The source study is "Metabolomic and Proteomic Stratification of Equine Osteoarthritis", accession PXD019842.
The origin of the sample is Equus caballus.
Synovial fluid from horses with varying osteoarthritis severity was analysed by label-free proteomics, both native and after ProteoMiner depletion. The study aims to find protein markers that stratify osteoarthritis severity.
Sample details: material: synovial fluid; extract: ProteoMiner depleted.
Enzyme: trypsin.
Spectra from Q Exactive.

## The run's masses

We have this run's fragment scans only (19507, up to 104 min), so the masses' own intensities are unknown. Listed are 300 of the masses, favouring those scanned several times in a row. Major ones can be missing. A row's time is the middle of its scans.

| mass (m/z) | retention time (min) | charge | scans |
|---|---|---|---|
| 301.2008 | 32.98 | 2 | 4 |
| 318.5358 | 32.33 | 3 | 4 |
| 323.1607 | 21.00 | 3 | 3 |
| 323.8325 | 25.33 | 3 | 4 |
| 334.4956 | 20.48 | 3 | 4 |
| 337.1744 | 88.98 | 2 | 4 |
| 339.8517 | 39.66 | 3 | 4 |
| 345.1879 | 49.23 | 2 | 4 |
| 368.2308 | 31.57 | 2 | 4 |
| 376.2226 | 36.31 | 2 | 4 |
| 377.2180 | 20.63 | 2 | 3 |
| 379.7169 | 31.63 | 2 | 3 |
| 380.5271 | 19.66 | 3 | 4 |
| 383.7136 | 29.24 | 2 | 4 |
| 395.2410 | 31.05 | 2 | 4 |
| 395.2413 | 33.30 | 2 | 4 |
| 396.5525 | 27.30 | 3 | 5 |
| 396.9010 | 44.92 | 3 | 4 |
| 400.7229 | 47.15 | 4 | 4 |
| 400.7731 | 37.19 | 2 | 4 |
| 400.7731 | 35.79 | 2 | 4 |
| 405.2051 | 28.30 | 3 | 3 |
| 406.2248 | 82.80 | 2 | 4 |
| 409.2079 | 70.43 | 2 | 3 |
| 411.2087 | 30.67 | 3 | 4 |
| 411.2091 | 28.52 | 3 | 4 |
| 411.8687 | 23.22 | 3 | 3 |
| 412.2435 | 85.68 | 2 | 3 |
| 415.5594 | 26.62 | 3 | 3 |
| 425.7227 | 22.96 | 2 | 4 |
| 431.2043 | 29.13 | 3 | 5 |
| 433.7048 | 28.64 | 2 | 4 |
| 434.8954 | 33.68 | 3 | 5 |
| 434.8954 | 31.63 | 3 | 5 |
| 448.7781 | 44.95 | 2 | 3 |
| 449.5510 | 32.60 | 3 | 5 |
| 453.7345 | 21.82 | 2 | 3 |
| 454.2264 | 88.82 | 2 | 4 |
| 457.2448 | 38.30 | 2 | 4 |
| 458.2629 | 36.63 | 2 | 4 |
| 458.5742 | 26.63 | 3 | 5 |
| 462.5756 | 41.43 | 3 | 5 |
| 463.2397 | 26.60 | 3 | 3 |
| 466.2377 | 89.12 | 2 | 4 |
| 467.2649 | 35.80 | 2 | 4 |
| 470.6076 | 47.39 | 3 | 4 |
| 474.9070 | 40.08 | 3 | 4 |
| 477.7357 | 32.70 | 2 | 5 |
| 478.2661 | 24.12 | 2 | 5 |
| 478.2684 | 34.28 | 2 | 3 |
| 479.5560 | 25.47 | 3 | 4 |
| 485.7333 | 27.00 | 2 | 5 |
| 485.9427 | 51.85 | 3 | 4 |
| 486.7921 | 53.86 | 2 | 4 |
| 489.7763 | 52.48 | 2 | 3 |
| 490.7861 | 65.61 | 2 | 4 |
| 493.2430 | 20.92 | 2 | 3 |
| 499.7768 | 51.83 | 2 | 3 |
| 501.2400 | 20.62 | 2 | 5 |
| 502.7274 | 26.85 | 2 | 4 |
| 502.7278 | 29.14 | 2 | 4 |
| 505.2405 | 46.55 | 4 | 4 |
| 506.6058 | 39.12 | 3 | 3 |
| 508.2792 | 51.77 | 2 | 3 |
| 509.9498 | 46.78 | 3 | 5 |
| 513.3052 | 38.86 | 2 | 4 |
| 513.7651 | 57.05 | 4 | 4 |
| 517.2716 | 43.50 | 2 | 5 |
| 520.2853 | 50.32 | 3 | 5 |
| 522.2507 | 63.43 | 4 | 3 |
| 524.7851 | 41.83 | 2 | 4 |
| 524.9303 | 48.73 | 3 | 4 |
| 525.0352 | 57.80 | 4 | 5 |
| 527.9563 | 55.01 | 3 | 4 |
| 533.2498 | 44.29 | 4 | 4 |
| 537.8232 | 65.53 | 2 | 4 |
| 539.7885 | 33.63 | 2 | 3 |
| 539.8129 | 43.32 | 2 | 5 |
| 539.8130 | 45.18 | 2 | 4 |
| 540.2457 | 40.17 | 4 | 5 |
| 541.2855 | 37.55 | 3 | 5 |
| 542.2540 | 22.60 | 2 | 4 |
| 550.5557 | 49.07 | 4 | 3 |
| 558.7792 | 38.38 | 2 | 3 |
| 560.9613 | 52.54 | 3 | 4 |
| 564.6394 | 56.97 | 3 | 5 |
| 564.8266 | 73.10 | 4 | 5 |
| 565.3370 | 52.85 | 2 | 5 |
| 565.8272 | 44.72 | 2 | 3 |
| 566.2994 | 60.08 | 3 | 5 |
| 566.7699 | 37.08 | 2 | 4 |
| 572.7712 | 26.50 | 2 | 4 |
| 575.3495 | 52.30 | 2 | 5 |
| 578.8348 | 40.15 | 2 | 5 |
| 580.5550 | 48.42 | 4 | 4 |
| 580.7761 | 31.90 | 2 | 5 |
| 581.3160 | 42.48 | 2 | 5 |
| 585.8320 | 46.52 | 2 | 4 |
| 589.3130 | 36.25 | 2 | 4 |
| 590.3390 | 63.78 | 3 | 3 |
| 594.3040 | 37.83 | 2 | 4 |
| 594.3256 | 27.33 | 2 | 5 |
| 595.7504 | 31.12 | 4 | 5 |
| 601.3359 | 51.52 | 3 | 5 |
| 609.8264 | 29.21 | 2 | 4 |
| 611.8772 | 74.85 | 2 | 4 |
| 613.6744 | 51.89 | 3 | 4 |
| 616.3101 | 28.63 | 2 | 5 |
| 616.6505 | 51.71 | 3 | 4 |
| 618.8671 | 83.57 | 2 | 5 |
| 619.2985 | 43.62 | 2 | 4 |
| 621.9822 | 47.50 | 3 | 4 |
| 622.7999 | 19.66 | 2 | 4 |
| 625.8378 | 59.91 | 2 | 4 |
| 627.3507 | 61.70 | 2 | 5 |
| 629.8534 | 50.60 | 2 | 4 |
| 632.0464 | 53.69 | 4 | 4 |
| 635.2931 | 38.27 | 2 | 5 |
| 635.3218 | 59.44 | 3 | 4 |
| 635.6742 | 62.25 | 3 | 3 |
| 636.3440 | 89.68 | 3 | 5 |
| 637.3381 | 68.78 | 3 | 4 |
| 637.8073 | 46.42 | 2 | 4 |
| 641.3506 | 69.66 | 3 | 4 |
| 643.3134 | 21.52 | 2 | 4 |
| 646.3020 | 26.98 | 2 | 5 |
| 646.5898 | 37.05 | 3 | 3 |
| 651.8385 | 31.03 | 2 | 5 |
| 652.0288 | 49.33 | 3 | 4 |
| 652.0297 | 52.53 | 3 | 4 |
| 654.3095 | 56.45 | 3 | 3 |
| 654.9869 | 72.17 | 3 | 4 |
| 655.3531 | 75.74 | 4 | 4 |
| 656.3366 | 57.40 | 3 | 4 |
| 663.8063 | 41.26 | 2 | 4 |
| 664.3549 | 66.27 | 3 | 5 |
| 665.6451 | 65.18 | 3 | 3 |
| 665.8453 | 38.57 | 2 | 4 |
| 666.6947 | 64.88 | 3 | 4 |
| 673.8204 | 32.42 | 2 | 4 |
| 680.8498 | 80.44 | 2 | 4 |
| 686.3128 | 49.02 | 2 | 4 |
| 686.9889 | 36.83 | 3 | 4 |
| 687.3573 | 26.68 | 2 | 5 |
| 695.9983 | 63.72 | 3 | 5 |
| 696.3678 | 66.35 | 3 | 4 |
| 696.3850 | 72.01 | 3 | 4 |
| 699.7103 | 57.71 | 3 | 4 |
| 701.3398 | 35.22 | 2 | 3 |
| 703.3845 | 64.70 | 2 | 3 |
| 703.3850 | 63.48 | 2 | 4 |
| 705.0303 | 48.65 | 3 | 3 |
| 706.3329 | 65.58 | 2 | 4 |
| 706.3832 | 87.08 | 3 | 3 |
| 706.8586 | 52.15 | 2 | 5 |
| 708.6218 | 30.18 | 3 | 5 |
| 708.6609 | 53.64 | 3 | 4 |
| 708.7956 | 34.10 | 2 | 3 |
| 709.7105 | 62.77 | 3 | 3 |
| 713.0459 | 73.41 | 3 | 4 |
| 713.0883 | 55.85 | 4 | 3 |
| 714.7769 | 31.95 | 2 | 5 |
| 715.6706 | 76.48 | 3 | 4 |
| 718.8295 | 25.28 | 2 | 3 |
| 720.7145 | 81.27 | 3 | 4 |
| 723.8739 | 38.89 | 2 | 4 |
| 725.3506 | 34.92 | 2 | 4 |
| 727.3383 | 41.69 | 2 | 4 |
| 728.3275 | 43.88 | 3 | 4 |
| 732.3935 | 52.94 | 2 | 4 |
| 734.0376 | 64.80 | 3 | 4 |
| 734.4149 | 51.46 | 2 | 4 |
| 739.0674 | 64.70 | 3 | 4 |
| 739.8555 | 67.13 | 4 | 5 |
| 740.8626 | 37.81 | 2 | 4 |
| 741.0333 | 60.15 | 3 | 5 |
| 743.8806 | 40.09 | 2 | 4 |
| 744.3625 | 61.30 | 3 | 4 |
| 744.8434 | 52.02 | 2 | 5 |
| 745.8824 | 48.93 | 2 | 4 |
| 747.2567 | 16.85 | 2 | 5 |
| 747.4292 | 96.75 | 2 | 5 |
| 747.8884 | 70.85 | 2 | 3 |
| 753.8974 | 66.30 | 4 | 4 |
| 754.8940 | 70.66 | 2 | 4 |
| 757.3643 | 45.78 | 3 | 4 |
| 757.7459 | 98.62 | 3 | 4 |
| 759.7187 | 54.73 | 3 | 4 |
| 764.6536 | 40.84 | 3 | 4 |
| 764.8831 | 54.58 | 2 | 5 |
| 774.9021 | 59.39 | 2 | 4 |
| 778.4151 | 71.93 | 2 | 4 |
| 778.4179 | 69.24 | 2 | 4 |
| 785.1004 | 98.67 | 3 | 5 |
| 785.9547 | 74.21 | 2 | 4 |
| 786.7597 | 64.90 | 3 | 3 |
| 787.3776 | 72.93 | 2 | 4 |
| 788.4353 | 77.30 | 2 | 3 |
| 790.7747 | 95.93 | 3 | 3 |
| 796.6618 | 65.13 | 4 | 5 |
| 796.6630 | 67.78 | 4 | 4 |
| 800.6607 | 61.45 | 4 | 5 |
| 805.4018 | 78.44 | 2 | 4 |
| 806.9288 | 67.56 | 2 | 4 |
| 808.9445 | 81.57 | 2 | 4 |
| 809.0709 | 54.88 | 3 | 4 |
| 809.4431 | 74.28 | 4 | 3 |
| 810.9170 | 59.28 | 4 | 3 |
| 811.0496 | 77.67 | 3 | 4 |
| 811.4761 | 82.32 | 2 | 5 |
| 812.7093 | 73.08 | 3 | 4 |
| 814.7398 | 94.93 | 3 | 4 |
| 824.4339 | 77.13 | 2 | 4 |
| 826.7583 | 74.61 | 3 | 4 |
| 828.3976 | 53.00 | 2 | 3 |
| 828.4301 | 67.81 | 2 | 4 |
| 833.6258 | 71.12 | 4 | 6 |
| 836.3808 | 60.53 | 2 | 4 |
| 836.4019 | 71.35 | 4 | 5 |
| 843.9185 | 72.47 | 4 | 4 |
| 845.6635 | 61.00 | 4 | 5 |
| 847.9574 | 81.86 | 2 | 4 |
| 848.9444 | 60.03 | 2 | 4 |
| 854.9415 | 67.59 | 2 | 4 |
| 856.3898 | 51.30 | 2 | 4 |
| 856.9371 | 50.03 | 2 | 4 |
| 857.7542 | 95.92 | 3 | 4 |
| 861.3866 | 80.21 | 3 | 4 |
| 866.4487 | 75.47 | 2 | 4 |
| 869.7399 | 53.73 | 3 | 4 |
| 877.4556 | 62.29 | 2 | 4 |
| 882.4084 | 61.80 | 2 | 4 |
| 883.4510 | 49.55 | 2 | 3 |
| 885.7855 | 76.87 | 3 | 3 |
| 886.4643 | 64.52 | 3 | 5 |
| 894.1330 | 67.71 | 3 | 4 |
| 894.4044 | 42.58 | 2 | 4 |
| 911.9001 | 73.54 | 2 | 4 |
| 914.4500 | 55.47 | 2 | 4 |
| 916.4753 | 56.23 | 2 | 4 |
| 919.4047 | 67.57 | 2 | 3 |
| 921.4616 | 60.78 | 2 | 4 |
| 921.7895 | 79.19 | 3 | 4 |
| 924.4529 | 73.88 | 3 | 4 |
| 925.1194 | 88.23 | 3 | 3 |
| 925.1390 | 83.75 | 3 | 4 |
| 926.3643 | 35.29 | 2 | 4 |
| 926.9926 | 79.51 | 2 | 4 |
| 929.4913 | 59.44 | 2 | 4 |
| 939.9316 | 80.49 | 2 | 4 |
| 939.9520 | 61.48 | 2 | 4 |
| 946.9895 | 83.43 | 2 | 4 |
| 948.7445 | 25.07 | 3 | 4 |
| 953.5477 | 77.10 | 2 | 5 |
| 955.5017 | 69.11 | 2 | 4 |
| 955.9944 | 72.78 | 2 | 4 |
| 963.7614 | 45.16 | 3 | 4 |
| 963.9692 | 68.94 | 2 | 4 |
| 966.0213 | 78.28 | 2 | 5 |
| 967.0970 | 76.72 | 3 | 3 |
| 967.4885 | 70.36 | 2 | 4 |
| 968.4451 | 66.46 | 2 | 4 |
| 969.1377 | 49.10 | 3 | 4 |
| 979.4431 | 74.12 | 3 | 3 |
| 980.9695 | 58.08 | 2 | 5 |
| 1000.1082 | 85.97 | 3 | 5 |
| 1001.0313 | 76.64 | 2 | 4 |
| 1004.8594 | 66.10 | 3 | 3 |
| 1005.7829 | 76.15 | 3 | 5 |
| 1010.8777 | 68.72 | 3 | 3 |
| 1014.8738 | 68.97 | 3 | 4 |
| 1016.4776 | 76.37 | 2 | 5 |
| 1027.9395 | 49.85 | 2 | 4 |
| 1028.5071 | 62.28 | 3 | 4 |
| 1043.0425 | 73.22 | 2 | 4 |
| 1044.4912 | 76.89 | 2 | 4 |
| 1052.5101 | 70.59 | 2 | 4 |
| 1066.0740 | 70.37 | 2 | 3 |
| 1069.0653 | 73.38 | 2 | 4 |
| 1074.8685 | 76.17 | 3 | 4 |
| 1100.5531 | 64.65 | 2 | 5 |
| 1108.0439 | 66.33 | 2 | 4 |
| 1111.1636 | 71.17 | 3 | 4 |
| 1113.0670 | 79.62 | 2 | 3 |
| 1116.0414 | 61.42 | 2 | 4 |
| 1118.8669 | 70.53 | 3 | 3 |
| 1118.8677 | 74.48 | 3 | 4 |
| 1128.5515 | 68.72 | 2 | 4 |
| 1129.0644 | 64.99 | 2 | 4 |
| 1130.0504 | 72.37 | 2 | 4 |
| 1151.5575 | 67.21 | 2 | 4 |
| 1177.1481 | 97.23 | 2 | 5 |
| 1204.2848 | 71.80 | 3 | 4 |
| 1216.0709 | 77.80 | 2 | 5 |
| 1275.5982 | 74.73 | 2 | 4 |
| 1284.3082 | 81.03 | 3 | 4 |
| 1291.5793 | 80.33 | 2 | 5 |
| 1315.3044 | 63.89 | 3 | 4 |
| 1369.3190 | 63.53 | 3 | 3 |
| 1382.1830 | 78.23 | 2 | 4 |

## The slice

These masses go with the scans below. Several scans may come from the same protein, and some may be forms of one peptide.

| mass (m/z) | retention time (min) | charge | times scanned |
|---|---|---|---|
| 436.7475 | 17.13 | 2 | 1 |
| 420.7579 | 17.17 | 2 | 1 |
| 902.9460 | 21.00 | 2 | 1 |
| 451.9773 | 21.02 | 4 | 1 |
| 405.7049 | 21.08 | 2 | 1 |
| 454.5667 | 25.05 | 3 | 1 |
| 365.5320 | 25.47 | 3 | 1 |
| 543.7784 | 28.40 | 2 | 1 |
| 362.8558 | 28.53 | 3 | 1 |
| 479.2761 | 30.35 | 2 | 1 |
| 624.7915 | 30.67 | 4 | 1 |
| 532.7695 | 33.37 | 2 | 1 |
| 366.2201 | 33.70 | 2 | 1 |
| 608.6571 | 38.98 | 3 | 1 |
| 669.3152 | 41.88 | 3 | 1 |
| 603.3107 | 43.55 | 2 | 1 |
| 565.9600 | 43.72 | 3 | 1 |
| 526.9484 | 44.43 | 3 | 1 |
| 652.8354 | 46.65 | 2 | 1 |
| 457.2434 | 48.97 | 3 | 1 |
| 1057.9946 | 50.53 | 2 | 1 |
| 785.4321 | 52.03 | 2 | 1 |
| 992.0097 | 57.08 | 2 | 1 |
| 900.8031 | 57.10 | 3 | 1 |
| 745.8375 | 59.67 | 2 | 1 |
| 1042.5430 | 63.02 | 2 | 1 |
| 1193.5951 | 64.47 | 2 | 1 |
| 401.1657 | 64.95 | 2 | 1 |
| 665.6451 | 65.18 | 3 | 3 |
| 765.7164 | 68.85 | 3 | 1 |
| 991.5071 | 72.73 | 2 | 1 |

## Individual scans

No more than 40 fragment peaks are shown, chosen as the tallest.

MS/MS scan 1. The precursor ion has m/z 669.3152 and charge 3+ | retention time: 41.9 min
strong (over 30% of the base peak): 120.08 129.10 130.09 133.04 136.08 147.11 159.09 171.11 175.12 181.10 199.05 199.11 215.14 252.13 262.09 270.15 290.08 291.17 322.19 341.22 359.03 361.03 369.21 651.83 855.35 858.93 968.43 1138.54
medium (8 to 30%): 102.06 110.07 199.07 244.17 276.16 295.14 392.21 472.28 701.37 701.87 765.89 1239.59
Interpretation: C(+57.02)EWEVPRGC(+57.02)QQALTGSK
Conf.: 90%
Alternatives: none
From: Sushi domain-containing protein (LOC106783161, F6YWC0)
Fragment annotation: 102.06 = Imm-E; 129.10 = y1-H2O; 130.09 = y1-NH3; 133.04 = a1; 147.11 = y1; 159.09 = Imm-W; 262.09 = a2; 290.08 = b2; 291.17 = y3; 392.21 = y4; 651.83 = y12++; 701.37 = y13++; 701.87 = y13++ isotope; 765.89 = y14++; 858.93 = y15++

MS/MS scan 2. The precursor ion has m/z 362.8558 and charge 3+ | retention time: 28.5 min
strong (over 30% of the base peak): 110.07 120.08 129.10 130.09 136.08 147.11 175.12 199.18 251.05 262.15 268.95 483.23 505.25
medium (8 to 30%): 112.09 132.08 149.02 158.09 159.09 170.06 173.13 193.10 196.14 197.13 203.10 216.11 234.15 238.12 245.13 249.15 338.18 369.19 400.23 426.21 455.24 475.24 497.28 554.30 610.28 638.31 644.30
Interpretation: RPDGGVGWSR
Conf.: 99%
Alternatives: none
From: Endosialin (CD248, A0A3Q2HA78)
Fragment annotation: 112.09 = Imm-R-NH3; 158.09 = y1-NH3; 159.09 = Imm-W; 175.12 = y1; 245.13 = y2-NH3; 262.15 = y2; 369.19 = b3; 426.21 = b4; 455.24 = a5; 483.23 = b5; 505.25 = y4

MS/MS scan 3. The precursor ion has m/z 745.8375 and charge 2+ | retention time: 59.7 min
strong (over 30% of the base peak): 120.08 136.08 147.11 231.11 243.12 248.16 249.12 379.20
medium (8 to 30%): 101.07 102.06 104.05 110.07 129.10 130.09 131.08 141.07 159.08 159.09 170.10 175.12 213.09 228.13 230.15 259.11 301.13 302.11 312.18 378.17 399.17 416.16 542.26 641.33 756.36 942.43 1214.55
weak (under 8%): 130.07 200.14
Interpretation: EFGTNWDVYMTK
Conf.: 99%
Alternatives: none
From: Cytidine deaminase (A0A9L0TJZ7)
Fragment annotation: 102.06 = a1; 104.05 = Imm-M; 120.08 = Imm-F; 129.10 = y1-H2O; 130.09 = y1-NH3; 131.08 = int GT-CO; 136.08 = Imm-Y; 141.07 = int GT-H2O; 147.11 = y1; 159.08 = int GT; 159.09 = Imm-W; 230.15 = y2-H2O; 248.16 = y2; 249.12 = a2; 259.11 = b2-H2O; 301.13 = int NW; 302.11 = int WD; 378.17 = int DVY; 379.20 = y3; 416.16 = int NWD; 542.26 = y4; 641.33 = y5; 756.36 = y6; 942.43 = y7; 1214.55 = y10

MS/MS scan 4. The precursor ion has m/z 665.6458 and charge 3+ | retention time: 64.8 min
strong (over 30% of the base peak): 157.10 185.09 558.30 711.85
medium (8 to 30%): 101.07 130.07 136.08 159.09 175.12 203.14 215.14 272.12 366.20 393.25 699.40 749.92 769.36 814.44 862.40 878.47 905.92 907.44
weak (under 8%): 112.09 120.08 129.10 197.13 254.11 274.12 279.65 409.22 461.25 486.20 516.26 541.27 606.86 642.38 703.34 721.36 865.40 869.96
Interpretation: SPSWDPFRDWYPAQSR
Conf.: 99%
Alternatives: none
From: Heat shock protein beta-1 (HSPB1, A0A3Q2GTN6)
Fragment annotation: 101.07 = Imm-Q; 112.09 = Imm-R-NH3; 120.08 = Imm-F; 136.08 = Imm-Y; 157.10 = a2; 159.09 = Imm-W; 175.12 = y1; 185.09 = b2; 254.11 = b3-H2O; 272.12 = b3; 274.12 = int SW; 279.65 = y5++; 461.25 = y4; 486.20 = int PSWD; 516.26 = int DPFR; 541.27 = y5-NH3; 558.30 = y5; 711.85 = y11++; 721.36 = y6; 769.36 = y12++; 862.40 = y13++; 865.40 = int PFRDWY; 905.92 = y14++; 907.44 = y7

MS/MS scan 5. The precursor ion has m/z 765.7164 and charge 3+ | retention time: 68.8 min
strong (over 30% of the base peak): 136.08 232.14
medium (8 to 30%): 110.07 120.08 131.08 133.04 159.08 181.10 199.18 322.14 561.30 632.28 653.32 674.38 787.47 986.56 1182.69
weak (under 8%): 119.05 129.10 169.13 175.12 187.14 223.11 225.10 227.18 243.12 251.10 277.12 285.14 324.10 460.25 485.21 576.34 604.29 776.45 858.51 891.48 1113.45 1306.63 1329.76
Interpretation: SAYC(+57.02)PYSHFPVGAALLTLDGR
Conf.: 99%
Alternatives: none
From: Cytidine deaminase (A0A9L0TJZ7)
Fragment annotation: 110.07 = Imm-H; 120.08 = Imm-F; 131.08 = a2; 133.04 = Imm-C(cam); 136.08 = Imm-Y; 159.08 = b2; 175.12 = y1; 199.18 = int LL-CO; 223.11 = int YS-CO; 225.10 = int SH; 227.18 = int LL; 232.14 = y2; 251.10 = int YS; 285.14 = int HF; 322.14 = b3; 324.10 = int YC(+57.02); 460.25 = y4; 485.21 = int PYSH; 561.30 = y5; 632.28 = int PYSHF; 674.38 = y6; 787.47 = y7; 858.51 = y8; 986.56 = y10; 1113.45 = b9; 1182.69 = y12; 1329.76 = y13

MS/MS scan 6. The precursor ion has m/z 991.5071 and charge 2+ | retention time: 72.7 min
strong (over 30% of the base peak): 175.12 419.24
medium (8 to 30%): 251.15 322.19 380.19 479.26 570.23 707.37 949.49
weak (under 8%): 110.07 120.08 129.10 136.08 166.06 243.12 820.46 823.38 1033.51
Interpretation: IHEVLDLEPLGPVC(+47.98)PFR
Conf.: 90%
Alternatives: none
From: Decorin (DCN, O46542)
Fragment annotation: 110.07 = Imm-H; 120.08 = Imm-F; 175.12 = y1; 251.15 = b2; 322.19 = y2; 380.19 = b3; 419.24 = y3; 479.26 = b4; 570.23 = y4; 707.37 = b6; 820.46 = b7; 823.38 = y7; 949.49 = b8; 1033.51 = y9

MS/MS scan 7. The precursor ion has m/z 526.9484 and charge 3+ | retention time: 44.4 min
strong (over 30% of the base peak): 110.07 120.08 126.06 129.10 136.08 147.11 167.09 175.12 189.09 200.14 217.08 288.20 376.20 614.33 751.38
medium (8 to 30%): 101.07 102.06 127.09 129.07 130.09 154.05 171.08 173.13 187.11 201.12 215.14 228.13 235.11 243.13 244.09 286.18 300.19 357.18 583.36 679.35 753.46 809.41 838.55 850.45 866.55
Interpretation: SENLSVVVHGPGDLR
Conf.: 90%
Alternatives: none
From: Sorbitol dehydrogenase (SORD, F7A1C3)
Fragment annotation: 102.06 = Imm-E; 110.07 = Imm-H; 175.12 = y1; 189.09 = a2; 217.08 = b2; 286.18 = int SVV; 288.20 = y2; 300.19 = int LSV; 376.20 = y7++; 614.33 = y6; 751.38 = y7; 850.45 = y8

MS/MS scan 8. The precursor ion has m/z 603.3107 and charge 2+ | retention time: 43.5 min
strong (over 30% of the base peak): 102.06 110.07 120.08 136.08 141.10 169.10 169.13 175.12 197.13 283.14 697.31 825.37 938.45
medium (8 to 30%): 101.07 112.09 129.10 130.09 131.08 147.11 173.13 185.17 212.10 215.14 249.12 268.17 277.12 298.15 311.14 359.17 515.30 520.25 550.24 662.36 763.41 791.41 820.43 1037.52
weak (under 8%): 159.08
Interpretation: APVLQFTNC(+57.02)R
Conf.: 99%
Alternatives: none
From: N-acetylglucosamine-6-phosphate deacetylase (AMDHD2, A0A9L0S8K8)
Fragment annotation: 101.07 = Imm-Q; 112.09 = Imm-R-NH3; 120.08 = Imm-F; 141.10 = a2; 169.10 = b2; 175.12 = y1; 268.17 = b3; 550.24 = y4; 697.31 = y5; 825.37 = y6; 938.45 = y7; 1037.52 = y8

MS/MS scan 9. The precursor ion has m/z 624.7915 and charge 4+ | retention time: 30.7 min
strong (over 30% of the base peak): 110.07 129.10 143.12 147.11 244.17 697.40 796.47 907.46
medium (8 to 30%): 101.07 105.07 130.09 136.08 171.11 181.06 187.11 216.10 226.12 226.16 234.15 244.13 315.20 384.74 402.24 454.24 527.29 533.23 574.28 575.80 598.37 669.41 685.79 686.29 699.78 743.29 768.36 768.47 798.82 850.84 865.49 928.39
Interpretation: AVGRLEAVSQSSDMHC(+57.02)GHGDSAPK
Conf.: 99%
Alternatives: none
From: Adenylyl cyclase-associated protein (A0A9L0R5P4)
Fragment annotation: 101.07 = Imm-Q; 110.07 = Imm-H; 129.10 = y1-H2O; 130.09 = y1-NH3; 143.12 = a2; 147.11 = y1; 171.11 = b2; 187.11 = int VS; 216.10 = int SQ; 226.16 = y2-H2O; 244.17 = y2; 315.20 = y3; 402.24 = y4; 533.23 = y10++; 574.28 = y6; 669.41 = a7; 697.40 = b7; 699.78 = y13++; 743.29 = y14++; 768.36 = y8; 768.47 = a8; 796.47 = b8; 798.82 = y15-NH3++; 850.84 = y16++; 865.49 = b9-H2O; 928.39 = y9

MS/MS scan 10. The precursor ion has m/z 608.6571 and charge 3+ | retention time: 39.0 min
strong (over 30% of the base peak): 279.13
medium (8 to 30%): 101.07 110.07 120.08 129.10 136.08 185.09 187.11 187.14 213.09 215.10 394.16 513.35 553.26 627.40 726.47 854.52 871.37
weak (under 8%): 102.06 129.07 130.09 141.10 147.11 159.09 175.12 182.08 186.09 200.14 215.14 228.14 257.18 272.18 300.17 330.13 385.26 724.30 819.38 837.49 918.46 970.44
Interpretation: GQQHSDAFVQVNPLRK
Conf.: 99%
Alternatives: none
From: glutathione transferase (A0A5F5PNV1)
Fragment annotation: 101.07 = Imm-Q; 110.07 = Imm-H; 120.08 = Imm-F; 129.10 = y1-H2O; 130.09 = y1-NH3; 147.11 = y1; 186.09 = b2; 200.14 = y3-NH3++; 257.18 = y4++; 513.35 = y4; 627.40 = y5; 724.30 = b7; 726.47 = y6; 837.49 = y7-NH3; 854.52 = y7; 871.37 = b8; 970.44 = b9

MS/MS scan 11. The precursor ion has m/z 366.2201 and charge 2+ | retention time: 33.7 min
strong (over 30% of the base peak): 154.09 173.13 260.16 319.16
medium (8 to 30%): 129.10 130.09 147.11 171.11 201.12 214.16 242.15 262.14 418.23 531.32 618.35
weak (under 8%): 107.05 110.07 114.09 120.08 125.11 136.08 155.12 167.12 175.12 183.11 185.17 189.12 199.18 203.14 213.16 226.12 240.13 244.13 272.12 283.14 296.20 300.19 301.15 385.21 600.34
Interpretation: LSLVGDK
Conf.: 99%
Alternatives: none
From: Phospholipid transfer protein (PLTP, F7CR03)
Fragment annotation: 129.10 = y1-H2O; 130.09 = y1-NH3; 147.11 = y1; 173.13 = a2; 183.11 = b2-H2O; 185.17 = int LV-CO; 201.12 = b2; 213.16 = int LV; 244.13 = y2-H2O; 262.14 = y2; 272.12 = int VGD; 296.20 = b3-H2O; 300.19 = int SLV; 301.15 = y3-H2O; 319.16 = y3; 385.21 = int LVGD; 418.23 = y4; 531.32 = y5; 600.34 = y6-H2O; 618.35 = y6

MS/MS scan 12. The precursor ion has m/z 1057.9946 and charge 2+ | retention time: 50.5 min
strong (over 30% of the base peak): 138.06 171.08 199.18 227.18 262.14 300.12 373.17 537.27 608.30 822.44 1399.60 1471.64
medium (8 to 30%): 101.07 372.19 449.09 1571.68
Interpretation: LISTETAC(+57.02)GC(+57.02)EATLAFQDK
Conf.: 90%
Alternatives: none
From: Matrilin-3 (MATN3, A0A9L0SUF5)
Fragment annotation: 101.07 = Imm-Q; 199.18 = a2; 227.18 = b2; 262.14 = y2; 372.19 = y3-H2O; 373.17 = y3-NH3; 537.27 = y4; 608.30 = y5; 822.44 = y7; 1399.60 = y12; 1571.68 = y14

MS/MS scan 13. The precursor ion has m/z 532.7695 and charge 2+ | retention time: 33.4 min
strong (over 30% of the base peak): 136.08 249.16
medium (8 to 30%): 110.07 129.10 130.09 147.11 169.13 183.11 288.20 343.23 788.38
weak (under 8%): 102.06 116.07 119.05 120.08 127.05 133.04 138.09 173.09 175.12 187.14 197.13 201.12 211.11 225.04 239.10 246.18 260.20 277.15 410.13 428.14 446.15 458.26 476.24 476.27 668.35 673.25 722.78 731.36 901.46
Interpretation: YLGGTDDPVK
Conf.: 99%
Alternatives: none
From: Carboxylic ester hydrolase (LOC100050685, A0A9L0SFT5) (or a close relative)
Fragment annotation: 129.10 = y1-H2O; 130.09 = y1-NH3; 136.08 = Imm-Y; 147.11 = y1; 169.13 = int PV-CO; 197.13 = int PV; 246.18 = y2; 249.16 = a2; 277.15 = b2; 343.23 = y3; 458.26 = y4; 731.36 = y7; 788.38 = y8; 901.46 = y9

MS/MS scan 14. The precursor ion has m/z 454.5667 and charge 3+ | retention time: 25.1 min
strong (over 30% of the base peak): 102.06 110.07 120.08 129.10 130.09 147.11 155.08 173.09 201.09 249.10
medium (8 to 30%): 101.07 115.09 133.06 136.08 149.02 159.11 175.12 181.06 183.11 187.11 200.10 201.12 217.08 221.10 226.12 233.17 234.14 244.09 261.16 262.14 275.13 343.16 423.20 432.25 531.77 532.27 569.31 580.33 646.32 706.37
Interpretation: AEVDQIHHGLDK
Conf.: 99%
Alternatives: none
From: Argininosuccinate lyase (ASL, A0A9L0RJP7)
Fragment annotation: 101.07 = Imm-Q; 102.06 = Imm-E; 110.07 = Imm-H; 129.10 = y1-H2O; 130.09 = y1-NH3; 147.11 = y1; 173.09 = a2; 201.09 = b2; 262.14 = y2; 343.16 = int VDQ; 423.20 = int HGLD; 432.25 = y4; 531.77 = y9++; 532.27 = y9++ isotope; 569.31 = y5; 706.37 = y6

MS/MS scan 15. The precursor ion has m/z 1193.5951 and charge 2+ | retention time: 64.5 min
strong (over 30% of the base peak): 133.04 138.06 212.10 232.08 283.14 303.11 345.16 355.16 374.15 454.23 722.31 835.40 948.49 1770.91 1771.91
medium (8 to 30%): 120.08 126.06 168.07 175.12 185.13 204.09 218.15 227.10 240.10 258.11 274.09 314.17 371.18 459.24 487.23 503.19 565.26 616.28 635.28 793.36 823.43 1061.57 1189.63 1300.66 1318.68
Interpretation: AAC(+57.02)ALEPEQVQQLLLSC(+57.02)QEAK
Conf.: 98%
Alternatives: none
From: Cytidine deaminase (A0A9L0TJZ7)
Fragment annotation: 133.04 = Imm-C(cam); 218.15 = y2; 303.11 = b3; 314.17 = int ALE; 345.16 = int C(+57.02)AL; 355.16 = int PEQ; 374.15 = b4; 454.23 = int PEQV; 459.24 = a5; 487.23 = b5; 616.28 = b6; 635.28 = y5; 722.31 = y6; 835.40 = y7; 948.49 = y8; 1061.57 = y9; 1189.63 = y10; 1300.66 = y11-NH3; 1770.91 = y15; 1771.91 = y15 isotope

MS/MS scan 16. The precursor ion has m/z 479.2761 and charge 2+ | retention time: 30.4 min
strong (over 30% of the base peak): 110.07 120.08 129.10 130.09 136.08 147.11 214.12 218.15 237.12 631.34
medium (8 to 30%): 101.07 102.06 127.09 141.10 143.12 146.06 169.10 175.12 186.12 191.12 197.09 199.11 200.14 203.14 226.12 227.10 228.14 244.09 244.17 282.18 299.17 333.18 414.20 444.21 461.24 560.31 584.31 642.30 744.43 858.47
Interpretation: VNLAVQDAK
Conf.: 99%
Alternatives: none
From: 4-trimethylaminobutyraldehyde dehydrogenase (ALDH9A1, A0A5F5PK95)
Fragment annotation: 101.07 = Imm-Q; 129.10 = y1-H2O; 130.09 = y1-NH3; 147.11 = y1; 186.12 = a2; 197.09 = b2-NH3; 200.14 = y2-H2O; 214.12 = b2; 218.15 = y2; 299.17 = int NLA; 333.18 = y3; 414.20 = int AVQD; 444.21 = y4-NH3; 461.24 = y4; 560.31 = y5; 631.34 = y6; 744.43 = y7; 858.47 = y8

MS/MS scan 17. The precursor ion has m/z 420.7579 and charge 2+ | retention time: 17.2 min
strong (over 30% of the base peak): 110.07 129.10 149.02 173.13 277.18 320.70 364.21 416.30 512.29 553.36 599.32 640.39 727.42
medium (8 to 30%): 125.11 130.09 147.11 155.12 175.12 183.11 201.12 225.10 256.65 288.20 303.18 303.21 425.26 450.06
Interpretation: LSSHLRK
Conf.: 99%
Alternatives: none
From: Apolipoprotein E (APOE, F6VBP9)
Fragment annotation: 110.07 = Imm-H; 129.10 = y1-H2O; 130.09 = y1-NH3; 147.11 = y1; 173.13 = a2; 183.11 = b2-H2O; 201.12 = b2; 225.10 = int SH; 277.18 = y4++; 303.21 = y2; 320.70 = y5++; 364.21 = y6++; 416.30 = y3; 553.36 = y4; 640.39 = y5; 727.42 = y6

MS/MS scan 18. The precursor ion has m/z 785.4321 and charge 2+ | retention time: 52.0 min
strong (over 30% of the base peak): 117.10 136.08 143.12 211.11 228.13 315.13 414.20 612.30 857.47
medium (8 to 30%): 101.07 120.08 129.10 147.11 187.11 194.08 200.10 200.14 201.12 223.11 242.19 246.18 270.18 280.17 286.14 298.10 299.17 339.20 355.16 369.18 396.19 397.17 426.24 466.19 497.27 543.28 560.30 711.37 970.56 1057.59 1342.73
Interpretation: VQADVSLPSIQADVK
Conf.: 99%
Alternatives: none
From: AHNAK nucleoprotein 2 (A0A5F5PN84)
Fragment annotation: 101.07 = Imm-Q; 129.10 = y1-H2O; 147.11 = y1; 187.11 = int VS; 200.10 = int QA; 200.14 = a2; 201.12 = int SL; 211.11 = b2-NH3; 228.13 = b2; 246.18 = y2; 286.14 = int ADV; 299.17 = b3; 315.13 = int QAD; 396.19 = b4-H2O; 397.17 = b4-NH3; 414.20 = b4; 426.24 = int PSIQ; 497.27 = int PSIQA; 543.28 = y5-NH3; 560.30 = y5; 612.30 = int PSIQAD; 857.47 = y8; 970.56 = y9; 1057.59 = y10; 1342.73 = y13

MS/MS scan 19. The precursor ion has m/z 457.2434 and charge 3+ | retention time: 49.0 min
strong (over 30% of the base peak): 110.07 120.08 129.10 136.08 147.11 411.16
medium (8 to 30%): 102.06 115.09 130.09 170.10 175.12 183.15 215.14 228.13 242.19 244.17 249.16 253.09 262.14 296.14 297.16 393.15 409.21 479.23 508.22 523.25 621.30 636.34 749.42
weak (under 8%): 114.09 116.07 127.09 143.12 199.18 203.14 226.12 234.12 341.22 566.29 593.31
Interpretation: TGHDPIILNFDK
Conf.: 99%
Alternatives: none
From: PrdX deacylase domain-containing protein 1 (LOC100052533, F6VJ01)
Fragment annotation: 110.07 = Imm-H; 120.08 = Imm-F; 129.10 = y1-H2O; 130.09 = y1-NH3; 147.11 = y1; 228.13 = int LN; 253.09 = int HD; 262.14 = y2; 296.14 = b3; 341.22 = int ILN; 393.15 = b4-H2O; 409.21 = y3; 411.16 = b4; 508.22 = b5; 523.25 = y4; 593.31 = a6; 621.30 = b6; 636.34 = y5; 749.42 = y6

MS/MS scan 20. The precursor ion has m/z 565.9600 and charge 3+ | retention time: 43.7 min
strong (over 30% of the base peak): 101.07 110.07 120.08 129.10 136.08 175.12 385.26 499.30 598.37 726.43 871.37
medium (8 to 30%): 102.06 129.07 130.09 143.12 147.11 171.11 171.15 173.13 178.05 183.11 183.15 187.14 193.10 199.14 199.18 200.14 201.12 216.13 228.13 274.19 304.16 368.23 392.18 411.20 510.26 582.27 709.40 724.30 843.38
Against scan 10, this peptide measures about 128.09 Da lighter. Recurring here: that scan's b7 and b8. Moved by the same mass: that scan's y4 to 385.26 (y3 here), y5 to 499.30 (y4 here), y6 to 598.37 (y5 here), y7 to 726.43 (y6 here).
Interpretation: GQQHSDAFVQVNPLR
Conf.: 99%
Alternatives: none
From: glutathione transferase (A0A5F5PNV1)
Fragment annotation: 101.07 = Imm-Q; 110.07 = Imm-H; 120.08 = Imm-F; 175.12 = y1; 200.14 = int VQ-CO; 228.13 = int VQ; 368.23 = y3-NH3; 385.26 = y3; 499.30 = y4; 598.37 = y5; 709.40 = y6-NH3; 724.30 = b7; 726.43 = y6; 843.38 = a8; 871.37 = b8

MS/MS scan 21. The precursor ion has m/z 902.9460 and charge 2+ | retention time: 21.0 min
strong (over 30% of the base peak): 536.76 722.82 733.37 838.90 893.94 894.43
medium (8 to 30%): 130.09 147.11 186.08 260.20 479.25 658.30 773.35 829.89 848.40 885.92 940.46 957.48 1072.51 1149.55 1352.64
Interpretation: RGQTSGRVDDNEETIK
Conf.: 90%
Alternatives: none
From: Adenylate kinase isoenzyme 1 (AK1, A0A3Q2IFY3)
Fragment annotation: 130.09 = y1-NH3; 147.11 = y1; 260.20 = y2; 479.25 = b9++; 536.76 = b10++; 658.30 = b12++; 722.82 = b13++; 733.37 = y6; 773.35 = b14++; 829.89 = b15++; 848.40 = y7; 893.94 = prec-H2O++; 894.43 = prec-NH3++; 940.46 = b9-NH3; 957.48 = b9; 1072.51 = b10

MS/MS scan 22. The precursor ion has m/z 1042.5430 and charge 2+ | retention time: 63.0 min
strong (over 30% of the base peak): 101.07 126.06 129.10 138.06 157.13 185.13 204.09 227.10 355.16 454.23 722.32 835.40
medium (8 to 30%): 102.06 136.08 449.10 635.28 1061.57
Compared with scan 15, the neutral mass is about 302.10 Da lighter. Shared peaks include that scan's y5, y6, y7 and y9. Moved by the same mass: scan 15's b5 to 185.13 (b2 here).
Interpretation: ALEPEQVQQLLLSC(+57.02)QEAK
Conf.: 90%
Alternatives: none
From: Cytidine deaminase (A0A9L0TJZ7)
Fragment annotation: 101.07 = Imm-Q; 102.06 = Imm-E; 129.10 = y1-H2O; 157.13 = a2; 185.13 = b2; 355.16 = int PEQ; 454.23 = int PEQV; 635.28 = y5; 722.32 = y6; 835.40 = y7; 1061.57 = y9

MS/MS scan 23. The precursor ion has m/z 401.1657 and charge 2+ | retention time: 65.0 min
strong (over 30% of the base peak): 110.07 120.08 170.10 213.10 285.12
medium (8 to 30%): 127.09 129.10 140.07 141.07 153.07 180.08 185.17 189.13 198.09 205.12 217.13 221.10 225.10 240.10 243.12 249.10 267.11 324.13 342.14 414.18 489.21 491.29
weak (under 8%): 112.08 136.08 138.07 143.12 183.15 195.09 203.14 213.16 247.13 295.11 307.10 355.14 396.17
Interpretation: not identified

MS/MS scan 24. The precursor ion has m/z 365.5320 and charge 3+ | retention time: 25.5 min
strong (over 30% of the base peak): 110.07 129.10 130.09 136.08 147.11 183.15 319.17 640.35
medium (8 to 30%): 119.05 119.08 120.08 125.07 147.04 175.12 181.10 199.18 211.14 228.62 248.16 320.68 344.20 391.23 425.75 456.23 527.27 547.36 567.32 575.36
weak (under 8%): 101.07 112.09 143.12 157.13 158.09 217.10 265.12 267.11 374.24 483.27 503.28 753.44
Interpretation: M(+15.99)PPIIAHGSR
Conf.: 99%
Alternatives: none
From: Sushi domain-containing protein (LOC106783161, F6YWC0)
Fragment annotation: 110.07 = Imm-H; 112.09 = Imm-R-NH3; 158.09 = y1-NH3; 175.12 = y1; 181.10 = b2-CH4SO; 217.10 = a2; 228.62 = y4++; 319.17 = y3; 320.68 = y6++; 344.20 = prec-CH4SO+++; 391.23 = b4-CH4SO; 425.75 = y8++; 456.23 = y4; 527.27 = y5; 575.36 = b6-CH4SO; 640.35 = y6; 753.44 = y7

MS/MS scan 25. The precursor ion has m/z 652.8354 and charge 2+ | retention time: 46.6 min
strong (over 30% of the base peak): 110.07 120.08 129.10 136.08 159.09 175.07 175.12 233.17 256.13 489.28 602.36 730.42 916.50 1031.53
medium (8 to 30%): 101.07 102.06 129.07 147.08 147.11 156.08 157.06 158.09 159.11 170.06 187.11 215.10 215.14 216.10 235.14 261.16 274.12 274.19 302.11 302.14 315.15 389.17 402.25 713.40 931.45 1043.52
Interpretation: SSVDWQISQVR
Conf.: 99%
Alternatives: none
From: Argininosuccinate lyase (ASL, A0A9L0RJP7)
Fragment annotation: 101.07 = Imm-Q; 147.08 = a2; 157.06 = b2-H2O; 158.09 = y1-NH3; 159.09 = Imm-W; 159.11 = int SV-CO; 175.07 = b2; 175.12 = y1; 187.11 = int SV; 215.10 = int VD; 216.10 = int SQ; 256.13 = b3-H2O; 274.12 = int DW-CO; 274.19 = y2; 302.11 = int DW; 302.14 = int SVD; 315.15 = int WQ; 389.17 = b4; 402.25 = y3; 489.28 = y4; 602.36 = y5; 713.40 = y6-NH3; 730.42 = y6; 916.50 = y7; 1031.53 = y8

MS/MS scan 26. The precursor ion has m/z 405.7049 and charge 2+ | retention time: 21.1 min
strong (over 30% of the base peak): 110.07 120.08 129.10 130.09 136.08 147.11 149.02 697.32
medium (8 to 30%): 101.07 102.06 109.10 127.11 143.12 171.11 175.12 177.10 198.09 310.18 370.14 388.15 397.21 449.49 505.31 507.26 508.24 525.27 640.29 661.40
Interpretation: LGDQSYK
Conf.: 99%
Alternatives: none
From: Cathepsin D (CTSD, A0A3Q2KW49)
Fragment annotation: 101.07 = Imm-Q; 129.10 = y1-H2O; 130.09 = y1-NH3; 136.08 = Imm-Y; 143.12 = a2; 147.11 = y1; 171.11 = b2; 310.18 = y2; 388.15 = int GDQS; 397.21 = y3; 507.26 = y4-H2O; 508.24 = y4-NH3; 525.27 = y4; 640.29 = y5; 697.32 = y6

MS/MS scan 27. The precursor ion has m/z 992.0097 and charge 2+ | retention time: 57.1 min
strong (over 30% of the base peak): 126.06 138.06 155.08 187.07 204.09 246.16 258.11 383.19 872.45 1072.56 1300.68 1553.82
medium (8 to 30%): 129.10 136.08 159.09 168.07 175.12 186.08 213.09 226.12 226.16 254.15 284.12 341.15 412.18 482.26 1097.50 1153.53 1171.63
Interpretation: GEATAPGVEVSLPSVEVDAR
Conf.: 90%
Alternatives: none
From: AHNAK nucleoprotein 2 (A0A5F5PN84)
Fragment annotation: 155.08 = int PG; 175.12 = y1; 187.07 = b2; 226.12 = int APG; 246.16 = y2; 254.15 = int PGV; 258.11 = b3; 341.15 = b4-H2O; 383.19 = int PGVE; 412.18 = b5-H2O; 482.26 = int PGVEV; 872.45 = y8; 1072.56 = y10; 1171.63 = y11; 1300.68 = y12; 1553.82 = y15

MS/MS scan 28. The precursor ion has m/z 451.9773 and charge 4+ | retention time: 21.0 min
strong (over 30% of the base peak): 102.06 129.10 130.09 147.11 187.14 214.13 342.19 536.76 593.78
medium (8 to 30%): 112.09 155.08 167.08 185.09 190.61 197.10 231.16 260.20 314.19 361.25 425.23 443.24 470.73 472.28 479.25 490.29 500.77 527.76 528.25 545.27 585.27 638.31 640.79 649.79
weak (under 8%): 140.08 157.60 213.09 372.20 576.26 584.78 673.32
The same neutral mass as scan 21, in a different charge state and at about the same time. The peaks in common include scan 21's b9++, b10++, y1 and y2.
Interpretation: RGQTSGRVDDNEETIK
Conf.: 99%
Alternatives: none
From: Adenylate kinase isoenzyme 1 (AK1, A0A3Q2IFY3)
Fragment annotation: 102.06 = Imm-E; 112.09 = Imm-R-NH3; 129.10 = y1-H2O; 130.09 = y1-NH3; 147.11 = y1; 197.10 = b2-NH3; 214.13 = b2; 260.20 = y2; 314.19 = a3; 342.19 = b3; 361.25 = y3; 372.20 = b7++; 425.23 = b4-H2O; 443.24 = b4; 470.73 = b9-NH3++; 472.28 = y4-H2O; 479.25 = b9++; 490.29 = y4; 527.76 = b10-H2O++; 528.25 = b10-NH3++; 536.76 = b10++; 584.78 = b11-H2O++; 585.27 = b11-NH3++; 593.78 = b11++; 638.31 = y11++; 649.79 = b12-NH3++; 673.32 = y12-NH3++

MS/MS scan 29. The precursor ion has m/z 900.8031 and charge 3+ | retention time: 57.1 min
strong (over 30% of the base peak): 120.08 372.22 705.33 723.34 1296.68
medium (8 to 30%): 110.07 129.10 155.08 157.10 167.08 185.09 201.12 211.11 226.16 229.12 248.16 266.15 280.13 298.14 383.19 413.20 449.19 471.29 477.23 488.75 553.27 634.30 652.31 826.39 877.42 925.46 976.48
Interpretation: GAHGEVTAPGVEVSLPSVEVDAQVPGAK
Conf.: 90%
Alternatives: none
From: AHNAK nucleoprotein 2 (A0A5F5PN84)
Fragment annotation: 110.07 = Imm-H; 129.10 = y1-H2O; 155.08 = int PG; 157.10 = int GV; 167.08 = int PS-H2O; 185.09 = int PS; 201.12 = y2-NH3; 211.11 = int EV-H2O; 229.12 = int EV; 372.22 = y4; 383.19 = int PGVE; 413.20 = int PSVE; 471.29 = y5; 488.75 = b11++; 553.27 = b12++; 634.30 = b7-H2O; 652.31 = b7; 705.33 = b8-H2O; 723.34 = b8; 877.42 = b10; 976.48 = b11; 1296.68 = y13

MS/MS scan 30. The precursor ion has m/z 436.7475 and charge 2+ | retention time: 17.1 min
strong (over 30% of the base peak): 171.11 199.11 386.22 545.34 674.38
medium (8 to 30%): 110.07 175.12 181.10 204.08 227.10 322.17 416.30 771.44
Interpretation: TPEEIRK
Conf.: 70%
Alternatives: TPEKELR (confidence 5%)
Different peptides fit this precursor.
Fragment annotation (top candidate): 171.11 = a2; 181.10 = b2-H2O; 199.11 = b2; 227.10 = int PE; 386.22 = y6++; 416.30 = y3; 545.34 = y4; 674.38 = y5; 771.44 = y6

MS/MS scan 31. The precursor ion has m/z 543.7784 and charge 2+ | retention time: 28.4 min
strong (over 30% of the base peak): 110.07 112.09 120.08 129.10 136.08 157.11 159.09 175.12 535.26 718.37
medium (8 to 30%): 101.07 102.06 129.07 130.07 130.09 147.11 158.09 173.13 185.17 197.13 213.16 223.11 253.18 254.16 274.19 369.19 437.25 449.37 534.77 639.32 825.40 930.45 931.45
Interpretation: RPDGGVGWSR
Conf.: 99%
Alternatives: none
From: Endosialin (CD248, A0A3Q2HA78)
Fragment annotation: 112.09 = Imm-R-NH3; 157.11 = y1-H2O; 158.09 = y1-NH3; 159.09 = Imm-W; 175.12 = y1; 254.16 = b2; 369.19 = b3; 534.77 = prec-H2O++; 535.26 = prec-NH3++; 639.32 = b7; 718.37 = y7; 825.40 = b8; 930.45 = y9; 931.45 = y9 isotope

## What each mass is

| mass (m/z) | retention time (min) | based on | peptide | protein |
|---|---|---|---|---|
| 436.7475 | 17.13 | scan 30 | TPEEIRK (uncertain) | - |
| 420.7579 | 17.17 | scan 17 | LSSHLRK | APOE |
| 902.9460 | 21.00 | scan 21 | RGQTSGRVDDNEETIK | AK1 |
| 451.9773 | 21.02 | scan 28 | RGQTSGRVDDNEETIK | AK1 |
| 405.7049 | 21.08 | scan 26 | LGDQSYK | CTSD |
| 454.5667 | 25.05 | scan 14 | AEVDQIHHGLDK | ASL |
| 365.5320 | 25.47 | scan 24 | M(+15.99)PPIIAHGSR | Sushi domain-containing protein (F6YWC0) |
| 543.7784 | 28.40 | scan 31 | RPDGGVGWSR | CD248 |
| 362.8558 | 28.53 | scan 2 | RPDGGVGWSR | CD248 |
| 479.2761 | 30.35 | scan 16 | VNLAVQDAK | ALDH9A1 |
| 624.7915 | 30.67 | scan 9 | AVGRLEAVSQSSDMHC(+57.02)GHGDSAPK | Adenylyl cyclase-associated protein (A0A9L0R5P4) |
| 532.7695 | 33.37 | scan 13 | YLGGTDDPVK | Carboxylic ester hydrolase (A0A9L0SFT5) (or a close relative) |
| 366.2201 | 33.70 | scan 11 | LSLVGDK | PLTP |
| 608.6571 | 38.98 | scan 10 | GQQHSDAFVQVNPLRK | glutathione transferase (A0A5F5PNV1) |
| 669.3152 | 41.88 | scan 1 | C(+57.02)EWEVPRGC(+57.02)QQALTGSK | Sushi domain-containing protein (F6YWC0) |
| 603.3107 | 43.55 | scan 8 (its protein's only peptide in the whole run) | APVLQFTNC(+57.02)R | AMDHD2 (rests on one peptide) |
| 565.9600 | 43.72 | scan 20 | GQQHSDAFVQVNPLR | glutathione transferase (A0A5F5PNV1) |
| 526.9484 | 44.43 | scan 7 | SENLSVVVHGPGDLR | SORD |
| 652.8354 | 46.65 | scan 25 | SSVDWQISQVR | ASL |
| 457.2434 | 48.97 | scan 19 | TGHDPIILNFDK | PrdX deacylase domain-containing protein 1 (F6VJ01) |
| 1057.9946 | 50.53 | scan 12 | LISTETAC(+57.02)GC(+57.02)EATLAFQDK | MATN3 |
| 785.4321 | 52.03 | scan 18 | VQADVSLPSIQADVK | AHNAK nucleoprotein 2 (A0A5F5PN84) |
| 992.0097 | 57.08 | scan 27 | GEATAPGVEVSLPSVEVDAR | AHNAK nucleoprotein 2 (A0A5F5PN84) |
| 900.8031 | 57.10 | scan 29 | GAHGEVTAPGVEVSLPSVEVDAQVPGAK | AHNAK nucleoprotein 2 (A0A5F5PN84) |
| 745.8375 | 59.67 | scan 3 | EFGTNWDVYMTK | Cytidine deaminase (A0A9L0TJZ7) |
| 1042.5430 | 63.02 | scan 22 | ALEPEQVQQLLLSC(+57.02)QEAK | Cytidine deaminase (A0A9L0TJZ7) |
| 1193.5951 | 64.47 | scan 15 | AAC(+57.02)ALEPEQVQQLLLSC(+57.02)QEAK | Cytidine deaminase (A0A9L0TJZ7) |
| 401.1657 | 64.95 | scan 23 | unassigned | - |
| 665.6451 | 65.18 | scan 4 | SPSWDPFRDWYPAQSR | HSPB1 |
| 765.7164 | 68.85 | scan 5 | SAYC(+57.02)PYSHFPVGAALLTLDGR | Cytidine deaminase (A0A9L0TJZ7) |
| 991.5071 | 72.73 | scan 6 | IHEVLDLEPLGPVC(+47.98)PFR | DCN |

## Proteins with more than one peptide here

- Scans 1 and 24: 2 peptides of Sushi domain-containing protein (LOC106783161, F6YWC0). These scans cover residues 36-45 and 146-162 of its 193 residues.
- Scans 3, 5, 15 and 22: 4 peptides of Cytidine deaminase (A0A9L0TJZ7). These scans cover residues 6-26, 28-48 and 108-119 of its 146 residues.
- Scans 10 and 20: 2 peptides of glutathione transferase (A0A5F5PNV1). These scans cover residues 38-53 of its 264 residues.
- Scans 14 and 25: 2 peptides of Argininosuccinate lyase (ASL, A0A9L0RJP7). These scans cover residues 245-256 and 633-643 of its 651 residues.
- Scans 18, 27 and 29: 3 peptides of AHNAK nucleoprotein 2 (A0A5F5PN84). These scans cover residues 124-143, 197-211 and 615-642 of its 2061 residues.